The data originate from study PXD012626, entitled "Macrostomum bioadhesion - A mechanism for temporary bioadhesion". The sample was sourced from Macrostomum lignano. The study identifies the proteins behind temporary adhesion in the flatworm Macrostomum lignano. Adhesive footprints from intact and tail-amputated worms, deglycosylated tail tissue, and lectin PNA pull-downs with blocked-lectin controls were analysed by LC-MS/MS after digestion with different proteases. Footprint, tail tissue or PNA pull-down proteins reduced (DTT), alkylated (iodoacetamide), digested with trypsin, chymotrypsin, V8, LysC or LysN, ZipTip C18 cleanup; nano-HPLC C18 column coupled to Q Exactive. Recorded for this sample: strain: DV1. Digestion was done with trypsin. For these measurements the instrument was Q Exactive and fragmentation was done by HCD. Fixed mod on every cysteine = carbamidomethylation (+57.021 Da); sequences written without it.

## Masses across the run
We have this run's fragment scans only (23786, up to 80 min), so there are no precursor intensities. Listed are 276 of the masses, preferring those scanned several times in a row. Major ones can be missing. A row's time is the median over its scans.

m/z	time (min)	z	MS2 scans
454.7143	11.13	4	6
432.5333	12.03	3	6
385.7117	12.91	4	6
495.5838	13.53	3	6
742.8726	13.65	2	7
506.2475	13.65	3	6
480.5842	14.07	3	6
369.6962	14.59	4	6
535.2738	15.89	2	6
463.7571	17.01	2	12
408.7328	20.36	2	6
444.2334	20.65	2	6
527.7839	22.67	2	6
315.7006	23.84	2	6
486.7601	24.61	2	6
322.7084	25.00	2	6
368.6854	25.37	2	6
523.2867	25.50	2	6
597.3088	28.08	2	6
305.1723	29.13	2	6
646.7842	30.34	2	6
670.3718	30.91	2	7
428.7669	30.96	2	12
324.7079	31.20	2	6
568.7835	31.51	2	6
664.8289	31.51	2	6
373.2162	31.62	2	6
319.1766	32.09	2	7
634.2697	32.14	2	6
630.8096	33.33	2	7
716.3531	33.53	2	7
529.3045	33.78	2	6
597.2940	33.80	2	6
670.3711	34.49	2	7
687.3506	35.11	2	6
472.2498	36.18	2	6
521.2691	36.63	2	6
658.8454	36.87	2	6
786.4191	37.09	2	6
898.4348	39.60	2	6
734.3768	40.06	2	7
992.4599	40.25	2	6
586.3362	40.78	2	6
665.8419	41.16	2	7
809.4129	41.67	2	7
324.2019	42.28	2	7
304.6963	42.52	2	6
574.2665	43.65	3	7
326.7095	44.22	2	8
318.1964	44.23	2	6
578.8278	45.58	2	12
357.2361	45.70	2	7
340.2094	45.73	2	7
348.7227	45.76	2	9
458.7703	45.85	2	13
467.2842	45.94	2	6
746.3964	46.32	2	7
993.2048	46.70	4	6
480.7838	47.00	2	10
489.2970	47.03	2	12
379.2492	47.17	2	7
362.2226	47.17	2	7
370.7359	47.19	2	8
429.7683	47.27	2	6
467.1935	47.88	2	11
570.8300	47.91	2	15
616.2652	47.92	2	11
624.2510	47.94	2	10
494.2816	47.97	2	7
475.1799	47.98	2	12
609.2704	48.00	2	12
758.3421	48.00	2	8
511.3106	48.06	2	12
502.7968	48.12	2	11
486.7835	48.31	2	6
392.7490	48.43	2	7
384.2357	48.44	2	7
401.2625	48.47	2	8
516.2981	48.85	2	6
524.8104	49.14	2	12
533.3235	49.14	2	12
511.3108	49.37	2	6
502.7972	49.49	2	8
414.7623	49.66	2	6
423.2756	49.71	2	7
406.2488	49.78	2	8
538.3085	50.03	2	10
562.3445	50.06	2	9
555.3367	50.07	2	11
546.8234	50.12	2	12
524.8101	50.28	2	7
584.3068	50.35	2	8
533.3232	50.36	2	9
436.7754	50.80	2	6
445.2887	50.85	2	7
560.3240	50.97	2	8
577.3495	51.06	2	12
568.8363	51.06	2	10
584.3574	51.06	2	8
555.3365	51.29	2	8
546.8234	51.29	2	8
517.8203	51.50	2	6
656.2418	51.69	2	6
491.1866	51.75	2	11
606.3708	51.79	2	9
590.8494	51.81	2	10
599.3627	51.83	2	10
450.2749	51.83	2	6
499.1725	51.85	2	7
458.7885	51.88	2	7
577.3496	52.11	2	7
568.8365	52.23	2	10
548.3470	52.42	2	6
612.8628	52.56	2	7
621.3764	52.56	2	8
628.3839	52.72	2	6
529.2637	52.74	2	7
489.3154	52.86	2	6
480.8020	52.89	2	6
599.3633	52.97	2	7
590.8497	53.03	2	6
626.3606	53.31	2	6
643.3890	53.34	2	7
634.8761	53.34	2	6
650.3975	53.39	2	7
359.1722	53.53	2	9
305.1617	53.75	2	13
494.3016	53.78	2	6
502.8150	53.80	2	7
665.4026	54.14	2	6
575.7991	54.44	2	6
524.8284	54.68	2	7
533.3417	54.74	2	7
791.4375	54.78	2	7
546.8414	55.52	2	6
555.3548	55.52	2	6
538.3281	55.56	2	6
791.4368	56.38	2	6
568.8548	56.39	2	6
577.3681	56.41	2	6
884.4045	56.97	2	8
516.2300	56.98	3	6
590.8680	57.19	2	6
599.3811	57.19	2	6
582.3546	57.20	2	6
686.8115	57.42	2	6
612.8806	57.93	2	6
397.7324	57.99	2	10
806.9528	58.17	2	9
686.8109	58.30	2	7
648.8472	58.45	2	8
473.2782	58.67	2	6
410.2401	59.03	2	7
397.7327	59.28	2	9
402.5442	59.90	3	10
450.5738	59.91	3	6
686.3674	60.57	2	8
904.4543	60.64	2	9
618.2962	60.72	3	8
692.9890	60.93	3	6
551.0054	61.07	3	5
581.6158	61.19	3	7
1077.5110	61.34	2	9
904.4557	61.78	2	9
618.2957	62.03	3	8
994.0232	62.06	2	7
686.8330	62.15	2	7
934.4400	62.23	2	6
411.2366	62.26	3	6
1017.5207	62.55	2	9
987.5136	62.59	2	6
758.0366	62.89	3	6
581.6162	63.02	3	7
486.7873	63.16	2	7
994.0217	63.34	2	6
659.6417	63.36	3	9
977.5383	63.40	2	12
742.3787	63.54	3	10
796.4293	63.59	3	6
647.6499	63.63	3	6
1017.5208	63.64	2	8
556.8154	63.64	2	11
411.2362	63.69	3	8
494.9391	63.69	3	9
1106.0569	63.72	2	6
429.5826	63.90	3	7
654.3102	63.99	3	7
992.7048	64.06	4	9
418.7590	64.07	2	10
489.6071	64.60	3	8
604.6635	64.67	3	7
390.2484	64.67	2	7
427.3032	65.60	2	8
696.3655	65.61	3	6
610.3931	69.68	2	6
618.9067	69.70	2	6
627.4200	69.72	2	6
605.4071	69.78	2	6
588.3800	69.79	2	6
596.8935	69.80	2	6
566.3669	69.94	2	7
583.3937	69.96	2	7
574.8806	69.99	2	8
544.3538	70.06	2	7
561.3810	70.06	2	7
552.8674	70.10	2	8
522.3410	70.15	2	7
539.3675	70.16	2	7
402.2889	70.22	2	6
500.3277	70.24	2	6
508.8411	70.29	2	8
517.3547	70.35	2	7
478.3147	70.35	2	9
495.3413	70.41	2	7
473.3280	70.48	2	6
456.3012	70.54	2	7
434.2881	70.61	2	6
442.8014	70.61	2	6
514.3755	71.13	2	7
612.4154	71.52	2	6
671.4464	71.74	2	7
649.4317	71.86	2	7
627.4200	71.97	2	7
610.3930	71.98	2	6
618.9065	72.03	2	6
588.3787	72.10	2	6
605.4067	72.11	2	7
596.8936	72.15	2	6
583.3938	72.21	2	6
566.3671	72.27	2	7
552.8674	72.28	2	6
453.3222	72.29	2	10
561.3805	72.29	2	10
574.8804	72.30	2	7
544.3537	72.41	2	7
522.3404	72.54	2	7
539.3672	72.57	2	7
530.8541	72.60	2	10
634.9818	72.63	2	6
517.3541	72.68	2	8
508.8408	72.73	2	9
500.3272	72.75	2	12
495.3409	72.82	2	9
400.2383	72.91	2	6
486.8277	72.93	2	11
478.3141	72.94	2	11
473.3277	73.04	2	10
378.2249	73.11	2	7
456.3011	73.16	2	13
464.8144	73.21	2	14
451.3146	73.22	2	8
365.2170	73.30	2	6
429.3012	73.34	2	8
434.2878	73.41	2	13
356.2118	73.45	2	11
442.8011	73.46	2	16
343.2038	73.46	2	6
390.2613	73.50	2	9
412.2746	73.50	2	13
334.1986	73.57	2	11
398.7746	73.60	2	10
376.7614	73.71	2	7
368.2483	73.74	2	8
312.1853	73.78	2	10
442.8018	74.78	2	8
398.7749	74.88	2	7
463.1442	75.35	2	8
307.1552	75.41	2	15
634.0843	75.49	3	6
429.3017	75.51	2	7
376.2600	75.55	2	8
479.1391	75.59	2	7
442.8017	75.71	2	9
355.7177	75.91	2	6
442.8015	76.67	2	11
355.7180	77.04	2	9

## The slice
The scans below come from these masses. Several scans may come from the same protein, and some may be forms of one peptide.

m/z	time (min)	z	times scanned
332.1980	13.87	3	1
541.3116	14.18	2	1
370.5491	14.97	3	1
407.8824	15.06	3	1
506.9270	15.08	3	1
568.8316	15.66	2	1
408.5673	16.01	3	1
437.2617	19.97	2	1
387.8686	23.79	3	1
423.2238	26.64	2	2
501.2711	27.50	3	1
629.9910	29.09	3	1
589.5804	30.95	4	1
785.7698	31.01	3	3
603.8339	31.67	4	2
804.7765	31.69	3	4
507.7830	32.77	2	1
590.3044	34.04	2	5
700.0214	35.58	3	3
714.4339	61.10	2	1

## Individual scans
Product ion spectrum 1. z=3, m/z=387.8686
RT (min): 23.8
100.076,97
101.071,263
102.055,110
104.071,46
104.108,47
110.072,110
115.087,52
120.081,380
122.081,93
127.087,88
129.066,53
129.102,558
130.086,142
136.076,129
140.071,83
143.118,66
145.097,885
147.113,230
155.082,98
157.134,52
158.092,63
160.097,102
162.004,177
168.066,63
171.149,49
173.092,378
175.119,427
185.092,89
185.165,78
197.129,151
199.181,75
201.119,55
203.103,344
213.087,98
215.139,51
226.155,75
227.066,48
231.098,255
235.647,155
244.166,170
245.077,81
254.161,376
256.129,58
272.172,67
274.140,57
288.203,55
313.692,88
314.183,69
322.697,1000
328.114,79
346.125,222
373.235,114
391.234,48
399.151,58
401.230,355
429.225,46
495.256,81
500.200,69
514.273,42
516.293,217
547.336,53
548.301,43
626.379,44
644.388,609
Best match: TATEDPRFPK
Chance of being right: 99%
Protein: Cytochrome P450 (A0A1I8IP39)
Marked peaks: y1 147.11 | y2 244.17 | y3 391.23 | y4 547.34 | y5 644.39 | y5²⁺ 322.70 | y8²⁺ 495.26 | b2 173.09 | b3 274.14 | y1-H2O 129.10 | y1-NH3 130.09 | y2-H2O 226.16 | y5-NH3²⁺ 314.18 | b2-H2O 155.08 | b3-H2O 256.13 | b5-H2O 500.20 | a2 145.10 | int(DP-CO) 185.09 | int(TE-CO) 203.10 | int(DP) 213.09 | int(ED-H2O) 227.07 | int(TE) 231.10 | int(ED) 245.08 | int(PR) 254.16 | int(TED-H2O) 328.11 | int(TED) 346.13 | int(PRF) 401.23 | immonium E 102.06 | immonium F 120.08

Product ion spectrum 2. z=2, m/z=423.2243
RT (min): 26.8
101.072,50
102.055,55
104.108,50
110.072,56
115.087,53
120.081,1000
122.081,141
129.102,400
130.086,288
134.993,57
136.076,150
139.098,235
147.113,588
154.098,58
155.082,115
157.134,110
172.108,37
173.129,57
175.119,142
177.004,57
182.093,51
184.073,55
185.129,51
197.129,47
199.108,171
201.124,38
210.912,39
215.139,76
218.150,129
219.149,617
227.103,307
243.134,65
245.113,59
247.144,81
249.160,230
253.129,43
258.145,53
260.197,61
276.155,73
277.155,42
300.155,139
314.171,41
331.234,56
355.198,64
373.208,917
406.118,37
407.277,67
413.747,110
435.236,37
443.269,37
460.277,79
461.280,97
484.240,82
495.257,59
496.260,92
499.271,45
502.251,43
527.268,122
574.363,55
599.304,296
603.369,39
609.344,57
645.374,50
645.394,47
Best match: VFPEPEK
Chance of being right: 98%
Protein: Cytochrome P450 (A0A1I8IP39)
Marked peaks: y1 147.11 | y2 276.16 | y3 373.21 | y4 502.25 | y5 599.30 | y5²⁺ 300.16 | b2 247.14 | y1-H2O 129.10 | y1-NH3 130.09 | y2-H2O 258.15 | y3-H2O 355.20 | y4-H2O 484.24 | a2 219.15 | int(PE-CO) 199.11 | int(PE) 227.10 | immonium E 102.06 | immonium F 120.08

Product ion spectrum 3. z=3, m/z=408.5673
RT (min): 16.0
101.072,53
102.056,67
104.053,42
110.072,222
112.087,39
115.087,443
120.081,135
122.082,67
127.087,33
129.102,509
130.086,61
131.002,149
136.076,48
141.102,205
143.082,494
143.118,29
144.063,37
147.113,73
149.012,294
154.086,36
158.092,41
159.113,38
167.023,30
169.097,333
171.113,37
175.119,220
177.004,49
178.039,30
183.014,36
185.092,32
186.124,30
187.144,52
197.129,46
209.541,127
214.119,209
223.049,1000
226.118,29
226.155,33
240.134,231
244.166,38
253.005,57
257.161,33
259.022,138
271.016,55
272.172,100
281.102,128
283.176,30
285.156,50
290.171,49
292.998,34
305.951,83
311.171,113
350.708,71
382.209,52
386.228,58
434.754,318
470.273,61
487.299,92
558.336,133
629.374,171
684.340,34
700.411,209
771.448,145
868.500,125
Best match: AAAAAPAAAASKPR
Chance of being right: 99%
Protein: a variant or close relative of H15 domain-containing protein (BOX15_Mlig024387g2, A0A267EZY1)
Marked peaks: y1 175.12 | y2 272.17 | y4 487.30 | y5 558.34 | y6 629.37 | y7 700.41 | y7²⁺ 350.71 | y8 771.45 | y8²⁺ 386.23 | y9 868.50 | y9²⁺ 434.75 | y10²⁺ 470.27 | b2 143.08 | b3 214.12 | b4 285.16 | y1-NH3 158.09 | a2 115.09 | a3 186.12 | a4 257.16 | int(AAP) 240.13 | int(AAAP) 311.17 | int(PAAAA) 382.21 | immonium R-NH3 112.09

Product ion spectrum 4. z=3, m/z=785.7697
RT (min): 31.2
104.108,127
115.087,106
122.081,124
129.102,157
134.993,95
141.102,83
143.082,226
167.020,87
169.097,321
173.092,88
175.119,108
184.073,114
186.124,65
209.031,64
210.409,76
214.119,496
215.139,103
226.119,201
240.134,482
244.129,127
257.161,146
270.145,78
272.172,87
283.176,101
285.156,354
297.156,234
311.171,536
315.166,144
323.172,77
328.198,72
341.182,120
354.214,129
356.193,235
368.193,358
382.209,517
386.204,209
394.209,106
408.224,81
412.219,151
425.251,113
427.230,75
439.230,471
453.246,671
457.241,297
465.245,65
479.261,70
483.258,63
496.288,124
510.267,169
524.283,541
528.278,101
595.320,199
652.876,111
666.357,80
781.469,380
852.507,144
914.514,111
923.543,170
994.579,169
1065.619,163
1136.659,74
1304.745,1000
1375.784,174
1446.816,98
Best match: AAAATAAPAAAAAAPAAAAAAPAAAAKPR
Chance of being right: 99%
Protein: a variant or close relative of H15 domain-containing protein (BOX15_Mlig024387g2, A0A267EZY1)
Marked peaks: y1 175.12 | y2 272.17 | y8 781.47 | y9 852.51 | y10 923.54 | y11 994.58 | y12 1065.62 | y13 1136.66 | y15 1304.75 | y15²⁺ 652.88 | y16 1375.78 | y17 1446.82 | y22²⁺ 914.51 | b2 143.08 | b3 214.12 | b4 285.16 | b5 386.20 | b6 457.24 | b7 528.28 | b5-H2O 368.19 | b6-H2O 439.23 | b7-H2O 510.27 | a2 115.09 | a3 186.12 | a4 257.16 | int(AP-CO) 141.10 | int(AP) 169.10 | int(AT) 173.09 | int(AAT-H2O) 226.12 | int(AAP) 240.13 | int(AAT) 244.13 | int(AAPA) 311.17 | int(AAAT) 315.17 | int(TAAP) 341.18 | int(PAAAA) 382.21 | int(PAAAAA) 453.25

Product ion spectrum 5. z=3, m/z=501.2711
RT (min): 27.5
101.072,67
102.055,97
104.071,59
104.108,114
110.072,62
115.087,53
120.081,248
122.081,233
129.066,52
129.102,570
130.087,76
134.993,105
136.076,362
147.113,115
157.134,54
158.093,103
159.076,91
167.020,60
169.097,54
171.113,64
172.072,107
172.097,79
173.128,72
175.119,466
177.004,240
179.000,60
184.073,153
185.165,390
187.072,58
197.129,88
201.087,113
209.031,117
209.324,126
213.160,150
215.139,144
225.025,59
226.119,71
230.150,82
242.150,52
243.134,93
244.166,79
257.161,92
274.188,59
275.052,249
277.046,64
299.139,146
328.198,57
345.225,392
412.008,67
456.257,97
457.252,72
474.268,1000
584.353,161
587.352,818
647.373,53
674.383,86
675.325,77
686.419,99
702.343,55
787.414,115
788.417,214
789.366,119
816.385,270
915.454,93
Best match: TKGEAGTGNVIEAVR
Chance of being right: 98%
Protein: pyridoxal 5'-phosphate synthase (glutamine hydrolyzing) (A0A1I8HAI7)
Marked peaks: y1 175.12 | y2 274.19 | y3 345.23 | y4 474.27 | y5 587.35 | y6 686.42 | b2 230.15 | b8 702.34 | b9 816.39 | b10 915.45 | y1-NH3 158.09 | y2-NH3 257.16 | y3-NH3 328.20 | y4-H2O 456.26 | immonium E 102.06

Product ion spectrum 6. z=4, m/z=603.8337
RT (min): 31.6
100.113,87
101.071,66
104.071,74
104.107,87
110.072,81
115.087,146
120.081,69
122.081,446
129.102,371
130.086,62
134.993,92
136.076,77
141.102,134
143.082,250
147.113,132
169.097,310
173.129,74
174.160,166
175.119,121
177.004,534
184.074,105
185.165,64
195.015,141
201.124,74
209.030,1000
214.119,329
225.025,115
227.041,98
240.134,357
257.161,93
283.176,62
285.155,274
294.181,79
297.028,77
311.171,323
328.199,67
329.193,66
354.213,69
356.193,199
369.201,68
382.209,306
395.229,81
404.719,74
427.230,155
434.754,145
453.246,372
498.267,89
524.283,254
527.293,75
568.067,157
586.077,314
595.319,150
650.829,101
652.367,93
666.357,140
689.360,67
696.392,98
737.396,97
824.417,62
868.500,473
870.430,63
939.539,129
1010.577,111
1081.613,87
Relative to scan 3, this peptide measures about 1188.63 Da heavier. Recurring here: that scan's b2, b3, b4, y1, y9 and y9²⁺.
Best match: AAAAAAAPAAAAAAPAAAAAAPAAAASKPR
Chance of being right: 99%
Protein: a variant or close relative of H15 domain-containing protein (BOX15_Mlig024387g2, A0A267EZY1)
Marked peaks: y1 175.12 | y9 868.50 | y9²⁺ 434.75 | y10 939.54 | y11 1010.58 | y12 1081.61 | y16²⁺ 696.39 | y29⁴⁺ 586.08 | b2 143.08 | b3 214.12 | b4 285.16 | b5 356.19 | b6 427.23 | b7 498.27 | b8 595.32 | b9 666.36 | b10 737.40 | a2 115.09 | a4 257.16 | a5 328.20 | int(AAP) 240.13 | int(AAAP) 311.17 | int(PAAAA) 382.21 | int(PAAAAA) 453.25

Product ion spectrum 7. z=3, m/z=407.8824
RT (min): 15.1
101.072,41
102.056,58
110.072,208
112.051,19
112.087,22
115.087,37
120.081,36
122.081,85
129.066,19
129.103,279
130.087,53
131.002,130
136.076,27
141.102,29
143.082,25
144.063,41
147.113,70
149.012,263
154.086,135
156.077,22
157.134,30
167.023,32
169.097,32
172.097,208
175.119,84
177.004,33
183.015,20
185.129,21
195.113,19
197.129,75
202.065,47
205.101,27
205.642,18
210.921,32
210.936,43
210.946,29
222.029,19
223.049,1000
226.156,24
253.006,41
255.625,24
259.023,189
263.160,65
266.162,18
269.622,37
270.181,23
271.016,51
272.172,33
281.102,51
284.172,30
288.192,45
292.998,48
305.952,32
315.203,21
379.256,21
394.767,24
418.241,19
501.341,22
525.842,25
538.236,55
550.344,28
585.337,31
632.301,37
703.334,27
Best match: RHDEVTSLHK
Chance of being right: 75%
Could also be: anything else (prob. 25%)
Protein: Uncharacterized protein (BOX15_Mlig001713g1, A0A267FIZ9), if the peptide is right
Marked peaks: y1 147.11 | y2 284.17 | y5 585.34 | b3²⁺ 205.10 | b4 538.24 | b4²⁺ 269.62 | y1-H2O 129.10 | y1-NH3 130.09 | y2-H2O 266.16 | immonium E 102.06 | immonium H 110.07 | immonium R-NH3 112.09

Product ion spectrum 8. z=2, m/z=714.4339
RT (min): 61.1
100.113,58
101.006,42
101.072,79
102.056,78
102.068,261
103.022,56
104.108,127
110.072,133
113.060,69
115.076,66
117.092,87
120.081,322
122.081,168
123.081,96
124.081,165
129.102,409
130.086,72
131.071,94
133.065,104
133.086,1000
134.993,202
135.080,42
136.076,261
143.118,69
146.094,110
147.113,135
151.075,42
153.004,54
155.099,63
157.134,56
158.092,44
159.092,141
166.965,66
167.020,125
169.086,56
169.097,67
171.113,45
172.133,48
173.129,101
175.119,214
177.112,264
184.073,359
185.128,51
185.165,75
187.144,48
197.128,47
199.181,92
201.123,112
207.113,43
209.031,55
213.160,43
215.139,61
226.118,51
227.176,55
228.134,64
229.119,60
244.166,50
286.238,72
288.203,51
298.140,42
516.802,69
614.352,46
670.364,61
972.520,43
Best match: not identified

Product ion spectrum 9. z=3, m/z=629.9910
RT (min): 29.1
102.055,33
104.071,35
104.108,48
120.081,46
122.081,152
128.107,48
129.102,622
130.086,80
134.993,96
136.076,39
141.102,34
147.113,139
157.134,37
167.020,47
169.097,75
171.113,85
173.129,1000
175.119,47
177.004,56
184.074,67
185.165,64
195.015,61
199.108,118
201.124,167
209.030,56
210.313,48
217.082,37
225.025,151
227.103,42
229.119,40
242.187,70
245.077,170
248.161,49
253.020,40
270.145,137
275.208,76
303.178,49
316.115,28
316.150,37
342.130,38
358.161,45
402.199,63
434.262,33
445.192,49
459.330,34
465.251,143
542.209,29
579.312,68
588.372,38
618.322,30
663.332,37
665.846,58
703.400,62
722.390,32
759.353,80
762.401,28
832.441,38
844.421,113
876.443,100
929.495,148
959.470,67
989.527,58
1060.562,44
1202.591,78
Best match: SIDEIKSADPEDEALKK
Chance of being right: 99%
Protein: Rho GDP-dissociation inhibitor 3 (A0A1I8HRT4)
Marked peaks: y1 147.11 | y2 275.21 | y4 459.33 | y5 588.37 | y6 703.40 | y7 832.44 | y8 929.50 | y8²⁺ 465.25 | y11 1202.59 | y12²⁺ 665.85 | y13²⁺ 722.39 | y15²⁺ 844.42 | b2 201.12 | b3 316.15 | b4 445.19 | b9 959.47 | y1-H2O 129.10 | y1-NH3 130.09 | a2 173.13 | int(DE-CO) 217.08 | int(PE) 227.10 | int(ID) 229.12 | int(IK) 242.19 | int(DE) 245.08 | int(DEA) 316.12 | int(DPE) 342.13 | int(IDE) 358.16 | int(KSAD) 402.20 | int(PEDEA) 542.21 | immonium E 102.06
Probably mixed in: TPAINVNDSVTK (2+), giving b2 199.11 | y2 248.16 | b3 270.15 | y4 434.26 | y6 663.33 | y7 762.40 | y8 876.44 | y9 989.53 | y10 1060.56

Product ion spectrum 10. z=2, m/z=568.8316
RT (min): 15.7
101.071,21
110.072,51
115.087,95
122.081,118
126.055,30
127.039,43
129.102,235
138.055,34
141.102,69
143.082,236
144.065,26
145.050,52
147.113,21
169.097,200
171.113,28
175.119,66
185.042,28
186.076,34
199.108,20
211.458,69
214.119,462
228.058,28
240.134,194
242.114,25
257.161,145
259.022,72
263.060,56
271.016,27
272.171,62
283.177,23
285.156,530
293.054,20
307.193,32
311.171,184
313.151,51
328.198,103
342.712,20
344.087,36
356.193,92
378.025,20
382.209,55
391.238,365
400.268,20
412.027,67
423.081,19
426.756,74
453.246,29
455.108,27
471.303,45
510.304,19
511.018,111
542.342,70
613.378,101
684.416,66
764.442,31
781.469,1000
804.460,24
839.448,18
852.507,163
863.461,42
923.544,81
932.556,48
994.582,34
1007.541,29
Against scan 4, the neutral mass is about 1218.64 Da lighter. Shared peaks include scan 4's b3, b4, y1, y2, y8, y9, y10 and y11.
Best match: AAAAAPAAAAKPR
Chance of being right: 99%
Protein: H15 domain-containing protein (BOX15_Mlig024387g2, A0A267EZY1)
Marked peaks: y1 175.12 | y2 272.17 | y3 400.27 | y4 471.30 | y5 542.34 | y6 613.38 | y6²⁺ 307.19 | y7 684.42 | y7²⁺ 342.71 | y8 781.47 | y8²⁺ 391.24 | y9 852.51 | y9²⁺ 426.76 | y10 923.54 | y11 994.58 | b2 143.08 | b3 214.12 | b4 285.16 | b5 356.19 | b6 453.25 | y8-NH3 764.44 | a2 115.09 | a4 257.16 | a5 328.20 | int(AP-CO) 141.10 | int(AP) 169.10 | int(AAP) 240.13 | int(AAAP) 311.17 | int(PAAAA) 382.21 | int(PAAAAK) 510.30

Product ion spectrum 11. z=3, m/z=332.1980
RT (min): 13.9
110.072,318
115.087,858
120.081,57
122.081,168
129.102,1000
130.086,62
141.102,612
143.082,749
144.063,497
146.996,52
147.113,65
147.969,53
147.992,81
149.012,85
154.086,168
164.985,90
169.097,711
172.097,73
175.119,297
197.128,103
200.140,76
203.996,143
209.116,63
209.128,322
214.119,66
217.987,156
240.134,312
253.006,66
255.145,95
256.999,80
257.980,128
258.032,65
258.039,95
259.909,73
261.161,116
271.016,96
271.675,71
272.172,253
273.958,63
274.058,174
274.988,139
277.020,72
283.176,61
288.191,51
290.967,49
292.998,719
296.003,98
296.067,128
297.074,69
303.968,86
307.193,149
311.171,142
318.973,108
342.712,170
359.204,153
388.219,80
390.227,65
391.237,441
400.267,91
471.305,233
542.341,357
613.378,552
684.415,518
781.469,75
Relative to scan 10, this peptide measures about 142.08 Da lighter. The peaks in common include that scan's y4, y5, y6, y6²⁺, y7, y7²⁺, y8 and y8²⁺. Shifted by that mass: that scan's b6 to 311.17 (b4 here).
Best match: AAAPAAAAKPR
Chance of being right: 99%
Protein: H15 domain-containing protein (BOX15_Mlig024387g2, A0A267EZY1)
Marked peaks: y1 175.12 | y2 272.17 | y3 400.27 | y4 471.31 | y5 542.34 | y5²⁺ 271.68 | y6 613.38 | y6²⁺ 307.19 | y7 684.42 | y7²⁺ 342.71 | y8 781.47 | y8²⁺ 391.24 | y8³⁺ 261.16 | b2 143.08 | b3 214.12 | b4 311.17 | y2-NH3 255.15 | a2 115.09 | a4 283.18 | int(AAP) 240.13

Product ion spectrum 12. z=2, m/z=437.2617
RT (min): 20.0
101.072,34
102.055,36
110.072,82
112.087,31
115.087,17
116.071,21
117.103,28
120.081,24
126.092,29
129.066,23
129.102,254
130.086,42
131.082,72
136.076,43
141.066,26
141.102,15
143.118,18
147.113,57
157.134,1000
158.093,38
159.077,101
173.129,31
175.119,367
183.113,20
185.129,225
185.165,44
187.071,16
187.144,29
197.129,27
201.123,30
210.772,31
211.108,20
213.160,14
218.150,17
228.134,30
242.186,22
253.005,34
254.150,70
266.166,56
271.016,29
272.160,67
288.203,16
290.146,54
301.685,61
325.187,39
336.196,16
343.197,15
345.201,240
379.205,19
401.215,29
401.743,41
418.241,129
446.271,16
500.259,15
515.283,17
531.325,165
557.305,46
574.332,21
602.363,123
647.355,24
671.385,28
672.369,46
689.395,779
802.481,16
Best match: AISALKDR
Chance of being right: 95%
Protein: H15 domain-containing protein (BOX15_Mlig024387g2, A0A267EZY1)
Marked peaks: y1 175.12 | y2 290.15 | y3 418.24 | y4 531.33 | y4²⁺ 266.17 | y5 602.36 | y5²⁺ 301.69 | y6 689.40 | y6²⁺ 345.20 | y7 802.48 | y7²⁺ 401.74 | b2 185.13 | b3 272.16 | b4 343.20 | y1-NH3 158.09 | y3-NH3 401.22 | y6-H2O 671.39 | y6-NH3 672.37 | y6-H2O²⁺ 336.20 | b3-H2O 254.15 | b4-H2O 325.19 | a2 157.13 | int(SA-CO) 131.08 | int(SA-H2O) 141.07 | int(SA) 159.08 | int(IS-CO) 173.13 | int(IS-H2O) 183.11 | int(IS) 201.12 | int(LK) 242.19 | immonium R-NH3 112.09

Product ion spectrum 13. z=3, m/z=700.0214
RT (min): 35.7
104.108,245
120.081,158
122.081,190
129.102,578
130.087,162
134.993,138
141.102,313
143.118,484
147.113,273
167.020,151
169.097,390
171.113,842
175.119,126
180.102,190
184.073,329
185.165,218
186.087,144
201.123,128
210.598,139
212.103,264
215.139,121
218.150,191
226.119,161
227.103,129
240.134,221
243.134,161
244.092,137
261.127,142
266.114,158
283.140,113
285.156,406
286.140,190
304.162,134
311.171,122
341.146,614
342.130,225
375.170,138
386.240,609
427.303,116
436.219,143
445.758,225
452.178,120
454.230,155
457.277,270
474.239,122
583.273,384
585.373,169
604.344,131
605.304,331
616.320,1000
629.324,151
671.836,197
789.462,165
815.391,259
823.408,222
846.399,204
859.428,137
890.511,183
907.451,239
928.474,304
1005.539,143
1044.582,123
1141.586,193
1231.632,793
Best match: VANPAGDLEPEDTGFKAPAAK
Chance of being right: 99%
Protein: Rho GDP-dissociation inhibitor 3 (A0A1I8HRT4)
Marked peaks: y1 147.11 | y2 218.15 | y4 386.24 | y5 457.28 | y6 585.37 | y8 789.46 | y9 890.51 | y9²⁺ 445.76 | y10 1005.54 | y12 1231.63 | y12²⁺ 616.32 | y16²⁺ 823.41 | y18²⁺ 907.45 | y18³⁺ 605.30 | b2 171.11 | b3 285.16 | y1-H2O 129.10 | y1-NH3 130.09 | y2-NH3 201.12 | y13-H2O²⁺ 671.84 | b5-NH3 436.22 | a2 143.12 | int(PA-CO) 141.10 | int(PA) 169.10 | int(AN) 186.09 | int(NP) 212.10 | int(LE-CO) 215.14 | int(PAG) 226.12 | int(EP) 227.10 | int(APA) 240.13 | int(LE) 243.13 | int(AGD) 244.09 | int(ANP) 283.14 | int(GDL) 286.14 | int(APAA) 311.17 | int(PAGD) 341.15 | int(PED) 342.13 | int(PAGDL) 454.23 | int(PAGDLE) 583.27 | immonium F 120.08

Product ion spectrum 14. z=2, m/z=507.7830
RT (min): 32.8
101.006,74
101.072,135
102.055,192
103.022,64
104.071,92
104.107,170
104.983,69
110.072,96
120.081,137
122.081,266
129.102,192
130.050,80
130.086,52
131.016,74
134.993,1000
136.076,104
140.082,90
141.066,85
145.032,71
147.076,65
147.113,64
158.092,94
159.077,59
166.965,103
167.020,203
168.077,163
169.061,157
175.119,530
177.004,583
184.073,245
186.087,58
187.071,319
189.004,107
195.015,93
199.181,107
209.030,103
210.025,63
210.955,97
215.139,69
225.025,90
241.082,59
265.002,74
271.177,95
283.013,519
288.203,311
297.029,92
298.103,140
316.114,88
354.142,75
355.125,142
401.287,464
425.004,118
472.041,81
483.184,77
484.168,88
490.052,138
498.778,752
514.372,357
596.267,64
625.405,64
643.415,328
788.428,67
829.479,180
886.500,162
Best match: QGGEEIILR
Chance of being right: 99%
Protein: Cytochrome P450 (A0A1I8IP39)
Marked peaks: y1 175.12 | y2 288.20 | y3 401.29 | y4 514.37 | y5 643.42 | y7 829.48 | y8 886.50 | b2 186.09 | y2-NH3 271.18 | y5-H2O 625.41 | b2-H2O 168.08 | b2-NH3 169.06 | b4-H2O 354.14 | b4-NH3 355.13 | b5-H2O 483.18 | b5-NH3 484.17 | b6-H2O 596.27 | a1 101.07 | a2 158.09 | precursor-H2O²⁺ 498.78 | int(GEE-H2O) 298.10 | int(GEE) 316.11 | immonium E 102.06

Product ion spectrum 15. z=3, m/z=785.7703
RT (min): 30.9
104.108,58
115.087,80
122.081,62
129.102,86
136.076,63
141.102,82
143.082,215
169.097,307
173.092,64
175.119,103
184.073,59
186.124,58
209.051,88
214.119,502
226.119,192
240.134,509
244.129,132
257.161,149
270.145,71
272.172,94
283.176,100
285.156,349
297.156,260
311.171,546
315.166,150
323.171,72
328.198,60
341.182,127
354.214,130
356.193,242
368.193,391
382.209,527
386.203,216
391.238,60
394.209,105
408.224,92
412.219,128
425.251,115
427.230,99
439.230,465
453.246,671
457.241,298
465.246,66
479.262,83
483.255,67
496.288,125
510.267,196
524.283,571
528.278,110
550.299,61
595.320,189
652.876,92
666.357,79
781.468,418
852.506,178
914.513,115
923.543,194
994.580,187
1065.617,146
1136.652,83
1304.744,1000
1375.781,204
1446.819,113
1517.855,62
Same precursor as scan 4 and at about the same time. Shared peaks include scan 4's y11, y12, y13, y15, y15²⁺, y16, y17 and y22²⁺.
Best match: AAAATAAPAAAAAAPAAAAAAPAAAAKPR
Chance of being right: 99%
Protein: a variant or close relative of H15 domain-containing protein (BOX15_Mlig024387g2, A0A267EZY1)
Marked peaks: y1 175.12 | y2 272.17 | y8 781.47 | y8²⁺ 391.24 | y9 852.51 | y10 923.54 | y11 994.58 | y12 1065.62 | y13 1136.65 | y15 1304.74 | y15²⁺ 652.88 | y16 1375.78 | y17 1446.82 | y18 1517.86 | y22²⁺ 914.51 | b2 143.08 | b3 214.12 | b4 285.16 | b5 386.20 | b6 457.24 | b7 528.28 | b5-H2O 368.19 | b6-H2O 439.23 | b7-H2O 510.27 | a2 115.09 | a3 186.12 | a4 257.16 | int(AP-CO) 141.10 | int(AP) 169.10 | int(AT) 173.09 | int(AAT-H2O) 226.12 | int(AAP) 240.13 | int(AAT) 244.13 | int(AAPA) 311.17 | int(AAAT) 315.17 | int(TAAP) 341.18 | int(PAAAA) 382.21 | int(PAAAAA) 453.25

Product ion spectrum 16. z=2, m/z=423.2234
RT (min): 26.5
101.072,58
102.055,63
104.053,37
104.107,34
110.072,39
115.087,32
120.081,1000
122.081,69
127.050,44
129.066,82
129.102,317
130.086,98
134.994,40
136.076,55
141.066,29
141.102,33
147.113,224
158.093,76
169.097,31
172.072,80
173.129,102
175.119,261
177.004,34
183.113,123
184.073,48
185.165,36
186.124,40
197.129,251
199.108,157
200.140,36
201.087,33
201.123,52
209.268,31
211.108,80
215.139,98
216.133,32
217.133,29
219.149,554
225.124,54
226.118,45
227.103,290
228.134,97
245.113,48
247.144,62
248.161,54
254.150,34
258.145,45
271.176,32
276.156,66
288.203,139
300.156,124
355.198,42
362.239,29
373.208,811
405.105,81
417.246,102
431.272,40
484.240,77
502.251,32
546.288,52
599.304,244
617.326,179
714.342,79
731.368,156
Same precursor as scan 2 and at about the same time. Recurring here: scan 2's b2, y1, y2, y3, y4, y5 and y5²⁺.
Best match: VFPEPEK
Chance of being right: 99%
Protein: Cytochrome P450 (A0A1I8IP39)
Marked peaks: y1 147.11 | y2 276.16 | y3 373.21 | y4 502.25 | y5 599.30 | y5²⁺ 300.16 | b2 247.14 | y1-H2O 129.10 | y1-NH3 130.09 | y2-H2O 258.15 | y3-H2O 355.20 | y4-H2O 484.24 | a2 219.15 | int(PE-CO) 199.11 | int(PE) 227.10 | immonium E 102.06 | immonium F 120.08

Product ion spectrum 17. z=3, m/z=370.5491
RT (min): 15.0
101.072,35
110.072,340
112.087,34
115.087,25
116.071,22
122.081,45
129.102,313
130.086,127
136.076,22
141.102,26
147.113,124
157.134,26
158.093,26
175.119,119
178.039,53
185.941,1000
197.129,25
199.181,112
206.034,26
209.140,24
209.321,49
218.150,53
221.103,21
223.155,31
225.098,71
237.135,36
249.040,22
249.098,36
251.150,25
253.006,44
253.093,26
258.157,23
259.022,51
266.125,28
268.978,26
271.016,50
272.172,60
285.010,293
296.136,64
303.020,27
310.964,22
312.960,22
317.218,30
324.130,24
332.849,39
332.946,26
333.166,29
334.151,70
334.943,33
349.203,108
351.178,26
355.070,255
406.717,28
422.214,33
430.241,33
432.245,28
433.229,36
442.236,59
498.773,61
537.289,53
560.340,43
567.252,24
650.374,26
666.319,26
Best match: IIADHKDVAK
Chance of being right: 99%
Protein: Dynein heavy chain 5, axonemal (A0A1I8IQE7)
Marked peaks: y1 147.11 | y2 218.15 | y3 317.22 | y4 432.25 | y5 560.34 | y6²⁺ 349.20 | y7²⁺ 406.72 | y8²⁺ 442.24 | y9²⁺ 498.77 | y1-H2O 129.10 | y1-NH3 130.09 | y8-H2O²⁺ 433.23 | a2 199.18 | int(ADH) 324.13 | immonium H 110.07

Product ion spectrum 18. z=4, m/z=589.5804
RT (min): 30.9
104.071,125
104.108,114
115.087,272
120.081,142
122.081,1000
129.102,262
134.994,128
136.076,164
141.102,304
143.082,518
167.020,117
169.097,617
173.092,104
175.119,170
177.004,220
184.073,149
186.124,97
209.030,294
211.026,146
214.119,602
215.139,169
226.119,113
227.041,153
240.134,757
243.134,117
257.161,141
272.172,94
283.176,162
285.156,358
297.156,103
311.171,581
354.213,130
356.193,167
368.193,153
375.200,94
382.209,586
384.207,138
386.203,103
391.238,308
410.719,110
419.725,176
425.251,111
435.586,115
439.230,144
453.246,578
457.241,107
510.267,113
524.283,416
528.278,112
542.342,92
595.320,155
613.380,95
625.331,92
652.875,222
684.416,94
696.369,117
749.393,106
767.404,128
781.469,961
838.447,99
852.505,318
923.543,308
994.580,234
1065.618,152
Same neutral mass as scan 15, in a different charge state and at about the same time. Shared peaks include scan 15's y2, y8, y8²⁺, y9, y10, y11, y12 and y15²⁺.
Best match: AAAATAAPAAAAAAPAAAAAAPAAAAKPR
Chance of being right: 99%
Protein: a variant or close relative of H15 domain-containing protein (BOX15_Mlig024387g2, A0A267EZY1)
Marked peaks: y1 175.12 | y2 272.17 | y5 542.34 | y6 613.38 | y7 684.42 | y8 781.47 | y8²⁺ 391.24 | y9 852.51 | y10 923.54 | y11 994.58 | y12 1065.62 | y15²⁺ 652.88 | y15³⁺ 435.59 | b2 143.08 | b3 214.12 | b4 285.16 | b5 386.20 | b6 457.24 | b7 528.28 | b8 625.33 | b9 696.37 | b10 767.40 | b11 838.45 | b5-H2O 368.19 | b6-H2O 439.23 | b7-H2O 510.27 | b10-H2O 749.39 | a2 115.09 | a3 186.12 | a4 257.16 | int(AP-CO) 141.10 | int(AP) 169.10 | int(AT) 173.09 | int(AAP) 240.13 | int(AAPA) 311.17 | int(PAAAA) 382.21 | int(PAAAAA) 453.25

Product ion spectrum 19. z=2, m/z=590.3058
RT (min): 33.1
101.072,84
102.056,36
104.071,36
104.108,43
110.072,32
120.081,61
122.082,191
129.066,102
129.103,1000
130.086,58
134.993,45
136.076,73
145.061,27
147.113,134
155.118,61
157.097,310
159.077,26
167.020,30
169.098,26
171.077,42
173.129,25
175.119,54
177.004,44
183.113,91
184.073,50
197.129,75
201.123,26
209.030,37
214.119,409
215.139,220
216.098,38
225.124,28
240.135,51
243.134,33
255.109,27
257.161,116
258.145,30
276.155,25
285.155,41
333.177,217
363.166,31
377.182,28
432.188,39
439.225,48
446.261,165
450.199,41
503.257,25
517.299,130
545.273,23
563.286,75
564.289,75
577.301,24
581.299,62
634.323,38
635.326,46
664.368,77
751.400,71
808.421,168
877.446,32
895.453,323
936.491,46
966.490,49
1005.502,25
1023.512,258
Best match: GVGASGSFALGEK
Chance of being right: 99%
Protein: H15 domain-containing protein (BOX15_Mlig024387g2, A0A267EZY1)
Marked peaks: y1 147.11 | y2 276.16 | y3 333.18 | y4 446.26 | y5 517.30 | y6 664.37 | y7 751.40 | y8 808.42 | y9 895.45 | y10 966.49 | y11 1023.51 | b2 157.10 | b3 214.12 | b4 285.16 | y1-NH3 130.09 | y2-H2O 258.15 | y9-H2O 877.45 | y9-H2O²⁺ 439.23 | y11-H2O 1005.50 | y11-H2O²⁺ 503.26 | a2 129.10 | a4 257.16 | precursor-H2O²⁺ 581.30 | int(GA-CO) 101.07 | int(GA) 129.07 | int(SG) 145.06 | int(AS) 159.08 | int(GAS) 216.10 | int(GSFA) 363.17 | immonium E 102.06 | immonium F 120.08

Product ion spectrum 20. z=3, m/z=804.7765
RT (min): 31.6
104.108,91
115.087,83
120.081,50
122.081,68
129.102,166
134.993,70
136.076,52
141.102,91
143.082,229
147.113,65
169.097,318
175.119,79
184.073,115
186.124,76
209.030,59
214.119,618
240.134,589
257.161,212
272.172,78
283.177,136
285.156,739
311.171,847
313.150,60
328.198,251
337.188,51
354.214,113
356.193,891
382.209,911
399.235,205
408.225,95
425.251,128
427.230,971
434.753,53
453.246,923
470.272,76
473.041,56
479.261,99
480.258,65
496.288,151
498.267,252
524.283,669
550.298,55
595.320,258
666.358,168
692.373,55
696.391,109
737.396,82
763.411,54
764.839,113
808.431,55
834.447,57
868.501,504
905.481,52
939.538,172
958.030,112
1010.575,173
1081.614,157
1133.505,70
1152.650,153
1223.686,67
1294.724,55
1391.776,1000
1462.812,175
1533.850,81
The same neutral mass as scan 6, in a different charge state and at about the same time. Shared peaks include scan 6's b10, y1, y9, y9²⁺, y10, y11, y12 and y16²⁺.
Best match: AAAAAAAPAAAAAAPAAAAAAPAAAASKPR
Chance of being right: 99%
Protein: a variant or close relative of H15 domain-containing protein (BOX15_Mlig024387g2, A0A267EZY1)
Marked peaks: y1 175.12 | y2 272.17 | y9 868.50 | y9²⁺ 434.75 | y10 939.54 | y10²⁺ 470.27 | y11 1010.58 | y12 1081.61 | y13 1152.65 | y14 1223.69 | y15 1294.72 | y16 1391.78 | y16²⁺ 696.39 | y17 1462.81 | y18 1533.85 | y23²⁺ 958.03 | b2 143.08 | b3 214.12 | b4 285.16 | b5 356.19 | b6 427.23 | b7 498.27 | b8 595.32 | b9 666.36 | b10 737.40 | b11 808.43 | b7-H2O 480.26 | a2 115.09 | a3 186.12 | a4 257.16 | a5 328.20 | a6 399.24 | int(AP-CO) 141.10 | int(AP) 169.10 | int(AAP) 240.13 | int(AAAP) 311.17 | int(PAAAA) 382.21 | int(PAAAAA) 453.25

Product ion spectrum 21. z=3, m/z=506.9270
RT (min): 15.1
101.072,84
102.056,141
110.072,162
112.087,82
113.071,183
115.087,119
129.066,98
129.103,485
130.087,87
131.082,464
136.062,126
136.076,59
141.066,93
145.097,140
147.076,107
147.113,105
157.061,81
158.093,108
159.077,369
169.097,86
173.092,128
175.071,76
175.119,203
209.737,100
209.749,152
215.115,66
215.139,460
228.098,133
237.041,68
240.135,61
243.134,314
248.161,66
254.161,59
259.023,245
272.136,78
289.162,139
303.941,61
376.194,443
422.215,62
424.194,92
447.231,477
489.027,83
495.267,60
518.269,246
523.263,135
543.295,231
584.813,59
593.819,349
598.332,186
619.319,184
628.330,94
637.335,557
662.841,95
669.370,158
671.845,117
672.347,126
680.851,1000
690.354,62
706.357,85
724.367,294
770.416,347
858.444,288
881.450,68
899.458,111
Best match: ASSSTARPAATAASGGR
Chance of being right: 99%
Protein: Lipoamide acyltransferase component of branched-chain alpha-keto acid dehydrogenase complex, mitochondrial (A0A1I8GZP1)
Marked peaks: y1 175.12 | y3 289.16 | y4 376.19 | y5 447.23 | y6 518.27 | y7 619.32 | y8 690.35 | y10 858.44 | y12²⁺ 543.30 | y13²⁺ 593.82 | y14²⁺ 637.34 | y15²⁺ 680.85 | y16²⁺ 724.37 | b2 159.08 | y1-NH3 158.09 | y2-NH3 215.12 | y3-NH3 272.14 | y8-H2O 672.35 | y13-H2O²⁺ 584.81 | y14-H2O²⁺ 628.33 | y15-H2O²⁺ 671.85 | b2-H2O 141.07 | b3-H2O 228.10 | a2 131.08 | int(TA-CO) 145.10 | int(SS-CO) 147.08 | int(SS-H2O) 157.06 | int(PA) 169.10 | int(TA) 173.09 | int(SS) 175.07 | int(PAA) 240.14 | int(RP) 254.16 | immonium R-NH3 112.09

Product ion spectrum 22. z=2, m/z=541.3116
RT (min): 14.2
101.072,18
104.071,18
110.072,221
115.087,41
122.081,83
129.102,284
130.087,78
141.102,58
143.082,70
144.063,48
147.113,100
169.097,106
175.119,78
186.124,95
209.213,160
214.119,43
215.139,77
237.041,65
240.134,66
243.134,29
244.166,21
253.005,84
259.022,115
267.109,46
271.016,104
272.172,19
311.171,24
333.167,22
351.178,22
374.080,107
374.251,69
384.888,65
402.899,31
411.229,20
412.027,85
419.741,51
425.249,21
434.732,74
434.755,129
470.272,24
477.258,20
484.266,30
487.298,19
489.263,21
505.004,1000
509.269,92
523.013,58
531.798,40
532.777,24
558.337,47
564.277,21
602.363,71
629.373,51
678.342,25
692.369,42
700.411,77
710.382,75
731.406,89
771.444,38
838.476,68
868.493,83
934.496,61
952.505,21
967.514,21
Compared with scan 3, the neutral mass is about 142.07 Da lighter. Shared peaks include scan 3's y4, y5, y6, y7, y8, y9, y9²⁺ and y10²⁺.
Best match: AAAPAAAASKPR
Chance of being right: 99%
Protein: a variant or close relative of H15 domain-containing protein (BOX15_Mlig024387g2, A0A267EZY1)
Marked peaks: y1 175.12 | y2 272.17 | y4 487.30 | y5 558.34 | y6 629.37 | y7 700.41 | y8 771.44 | y9 868.49 | y9²⁺ 434.76 | y10²⁺ 470.27 | b2 143.08 | b3 214.12 | b4 311.17 | a2 115.09 | a3 186.12

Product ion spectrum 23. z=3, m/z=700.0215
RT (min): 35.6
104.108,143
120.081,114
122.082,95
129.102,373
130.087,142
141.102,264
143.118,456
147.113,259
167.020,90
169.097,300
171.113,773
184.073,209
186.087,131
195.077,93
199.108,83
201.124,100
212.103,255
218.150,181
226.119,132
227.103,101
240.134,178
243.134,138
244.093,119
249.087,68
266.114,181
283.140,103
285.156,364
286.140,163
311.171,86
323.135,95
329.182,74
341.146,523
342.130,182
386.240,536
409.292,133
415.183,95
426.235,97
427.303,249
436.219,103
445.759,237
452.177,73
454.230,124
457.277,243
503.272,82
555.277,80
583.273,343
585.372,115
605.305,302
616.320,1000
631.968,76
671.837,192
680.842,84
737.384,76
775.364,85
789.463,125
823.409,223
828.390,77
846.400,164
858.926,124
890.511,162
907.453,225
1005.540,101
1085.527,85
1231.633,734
Same precursor as scan 13 and at about the same time. Shared peaks include scan 13's y9, y9²⁺, y10, y12, y12²⁺, y16²⁺, y18²⁺ and y18³⁺.
Best match: VANPAGDLEPEDTGFKAPAAK
Chance of being right: 99%
Protein: Rho GDP-dissociation inhibitor 3 (A0A1I8HRT4)
Marked peaks: y1 147.11 | y2 218.15 | y4 386.24 | y5 457.28 | y6 585.37 | y8 789.46 | y9 890.51 | y9²⁺ 445.76 | y10 1005.54 | y10²⁺ 503.27 | y12 1231.63 | y12²⁺ 616.32 | y13²⁺ 680.84 | y14²⁺ 737.38 | y16²⁺ 823.41 | y17²⁺ 858.93 | y18²⁺ 907.45 | y18³⁺ 605.31 | b2 171.11 | b3 285.16 | y1-H2O 129.10 | y1-NH3 130.09 | y2-NH3 201.12 | y13-H2O²⁺ 671.84 | b5-NH3 436.22 | a2 143.12 | int(PA-CO) 141.10 | int(PA) 169.10 | int(AN) 186.09 | int(EP-CO) 199.11 | int(NP) 212.10 | int(PAG) 226.12 | int(EP) 227.10 | int(APA) 240.13 | int(LE) 243.13 | int(AGD) 244.09 | int(ANP) 283.14 | int(GDL) 286.14 | int(APAA) 311.17 | int(PAGD) 341.15 | int(PED) 342.13 | int(GDLE) 415.18 | int(PAGDL) 454.23 | int(PAGDLE) 583.27 | immonium F 120.08

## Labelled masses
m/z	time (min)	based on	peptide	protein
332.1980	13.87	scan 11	AAAPAAAAKPR	H15 domain-containing protein (A0A267EZY1)
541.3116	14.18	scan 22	AAAPAAAASKPR	a variant or close relative of H15 domain-containing protein (A0A267EZY1)
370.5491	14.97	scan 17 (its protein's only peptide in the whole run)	IIADHKDVAK	Dynein heavy chain 5, axonemal (A0A1I8IQE7) (rests on one peptide)
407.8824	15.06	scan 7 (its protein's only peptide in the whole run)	RHDEVTSLHK (uncertain)	Uncharacterized protein (A0A267FIZ9), if the peptide is right (rests on one peptide)
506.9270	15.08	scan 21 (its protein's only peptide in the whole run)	ASSSTARPAATAASGGR	Lipoamide acyltransferase component of branched-chain alpha-keto acid dehydrogenase complex, mitochondrial (A0A1I8GZP1) (rests on one peptide)
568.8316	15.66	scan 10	AAAAAPAAAAKPR	H15 domain-containing protein (A0A267EZY1)
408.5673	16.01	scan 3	AAAAAPAAAASKPR	a variant or close relative of H15 domain-containing protein (A0A267EZY1)
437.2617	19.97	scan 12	AISALKDR	H15 domain-containing protein (A0A267EZY1)
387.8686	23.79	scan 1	TATEDPRFPK	Cytochrome P450 (A0A1I8IP39)
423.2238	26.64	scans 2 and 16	VFPEPEK	Cytochrome P450 (A0A1I8IP39)
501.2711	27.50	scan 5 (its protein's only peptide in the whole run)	TKGEAGTGNVIEAVR	pyridoxal 5'-phosphate synthase (glutamine hydrolyzing) (A0A1I8HAI7) (rests on one peptide)
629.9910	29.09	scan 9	SIDEIKSADPEDEALKK	Rho GDP-dissociation inhibitor 3 (A0A1I8HRT4)
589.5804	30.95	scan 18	AAAATAAPAAAAAAPAAAAAAPAAAAKPR	a variant or close relative of H15 domain-containing protein (A0A267EZY1)
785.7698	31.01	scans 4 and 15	AAAATAAPAAAAAAPAAAAAAPAAAAKPR	a variant or close relative of H15 domain-containing protein (A0A267EZY1)
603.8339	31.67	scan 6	AAAAAAAPAAAAAAPAAAAAAPAAAASKPR	a variant or close relative of H15 domain-containing protein (A0A267EZY1)
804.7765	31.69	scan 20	AAAAAAAPAAAAAAPAAAAAAPAAAASKPR	a variant or close relative of H15 domain-containing protein (A0A267EZY1)
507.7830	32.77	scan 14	QGGEEIILR	Cytochrome P450 (A0A1I8IP39)
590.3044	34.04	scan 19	GVGASGSFALGEK	H15 domain-containing protein (A0A267EZY1)
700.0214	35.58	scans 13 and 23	VANPAGDLEPEDTGFKAPAAK	Rho GDP-dissociation inhibitor 3 (A0A1I8HRT4)
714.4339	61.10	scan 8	unknown	-

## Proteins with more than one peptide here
- Scans 1, 2, 14 and 16: 3 peptides of Cytochrome P450 (A0A1I8IP39). These scans cover residues 139-147, 188-197 and 410-416 of its 505 residues.
- Scans 3, 4, 6, 10, 11, 12, 15, 18, 19, 20 and 22: 8 peptides of H15 domain-containing protein (BOX15_Mlig024387g2, A0A267EZY1) or of its close relatives.
- Scans 9, 13 and 23: 2 peptides of Rho GDP-dissociation inhibitor 3 (A0A1I8HRT4). These scans cover residues 5-42 of its 200 residues.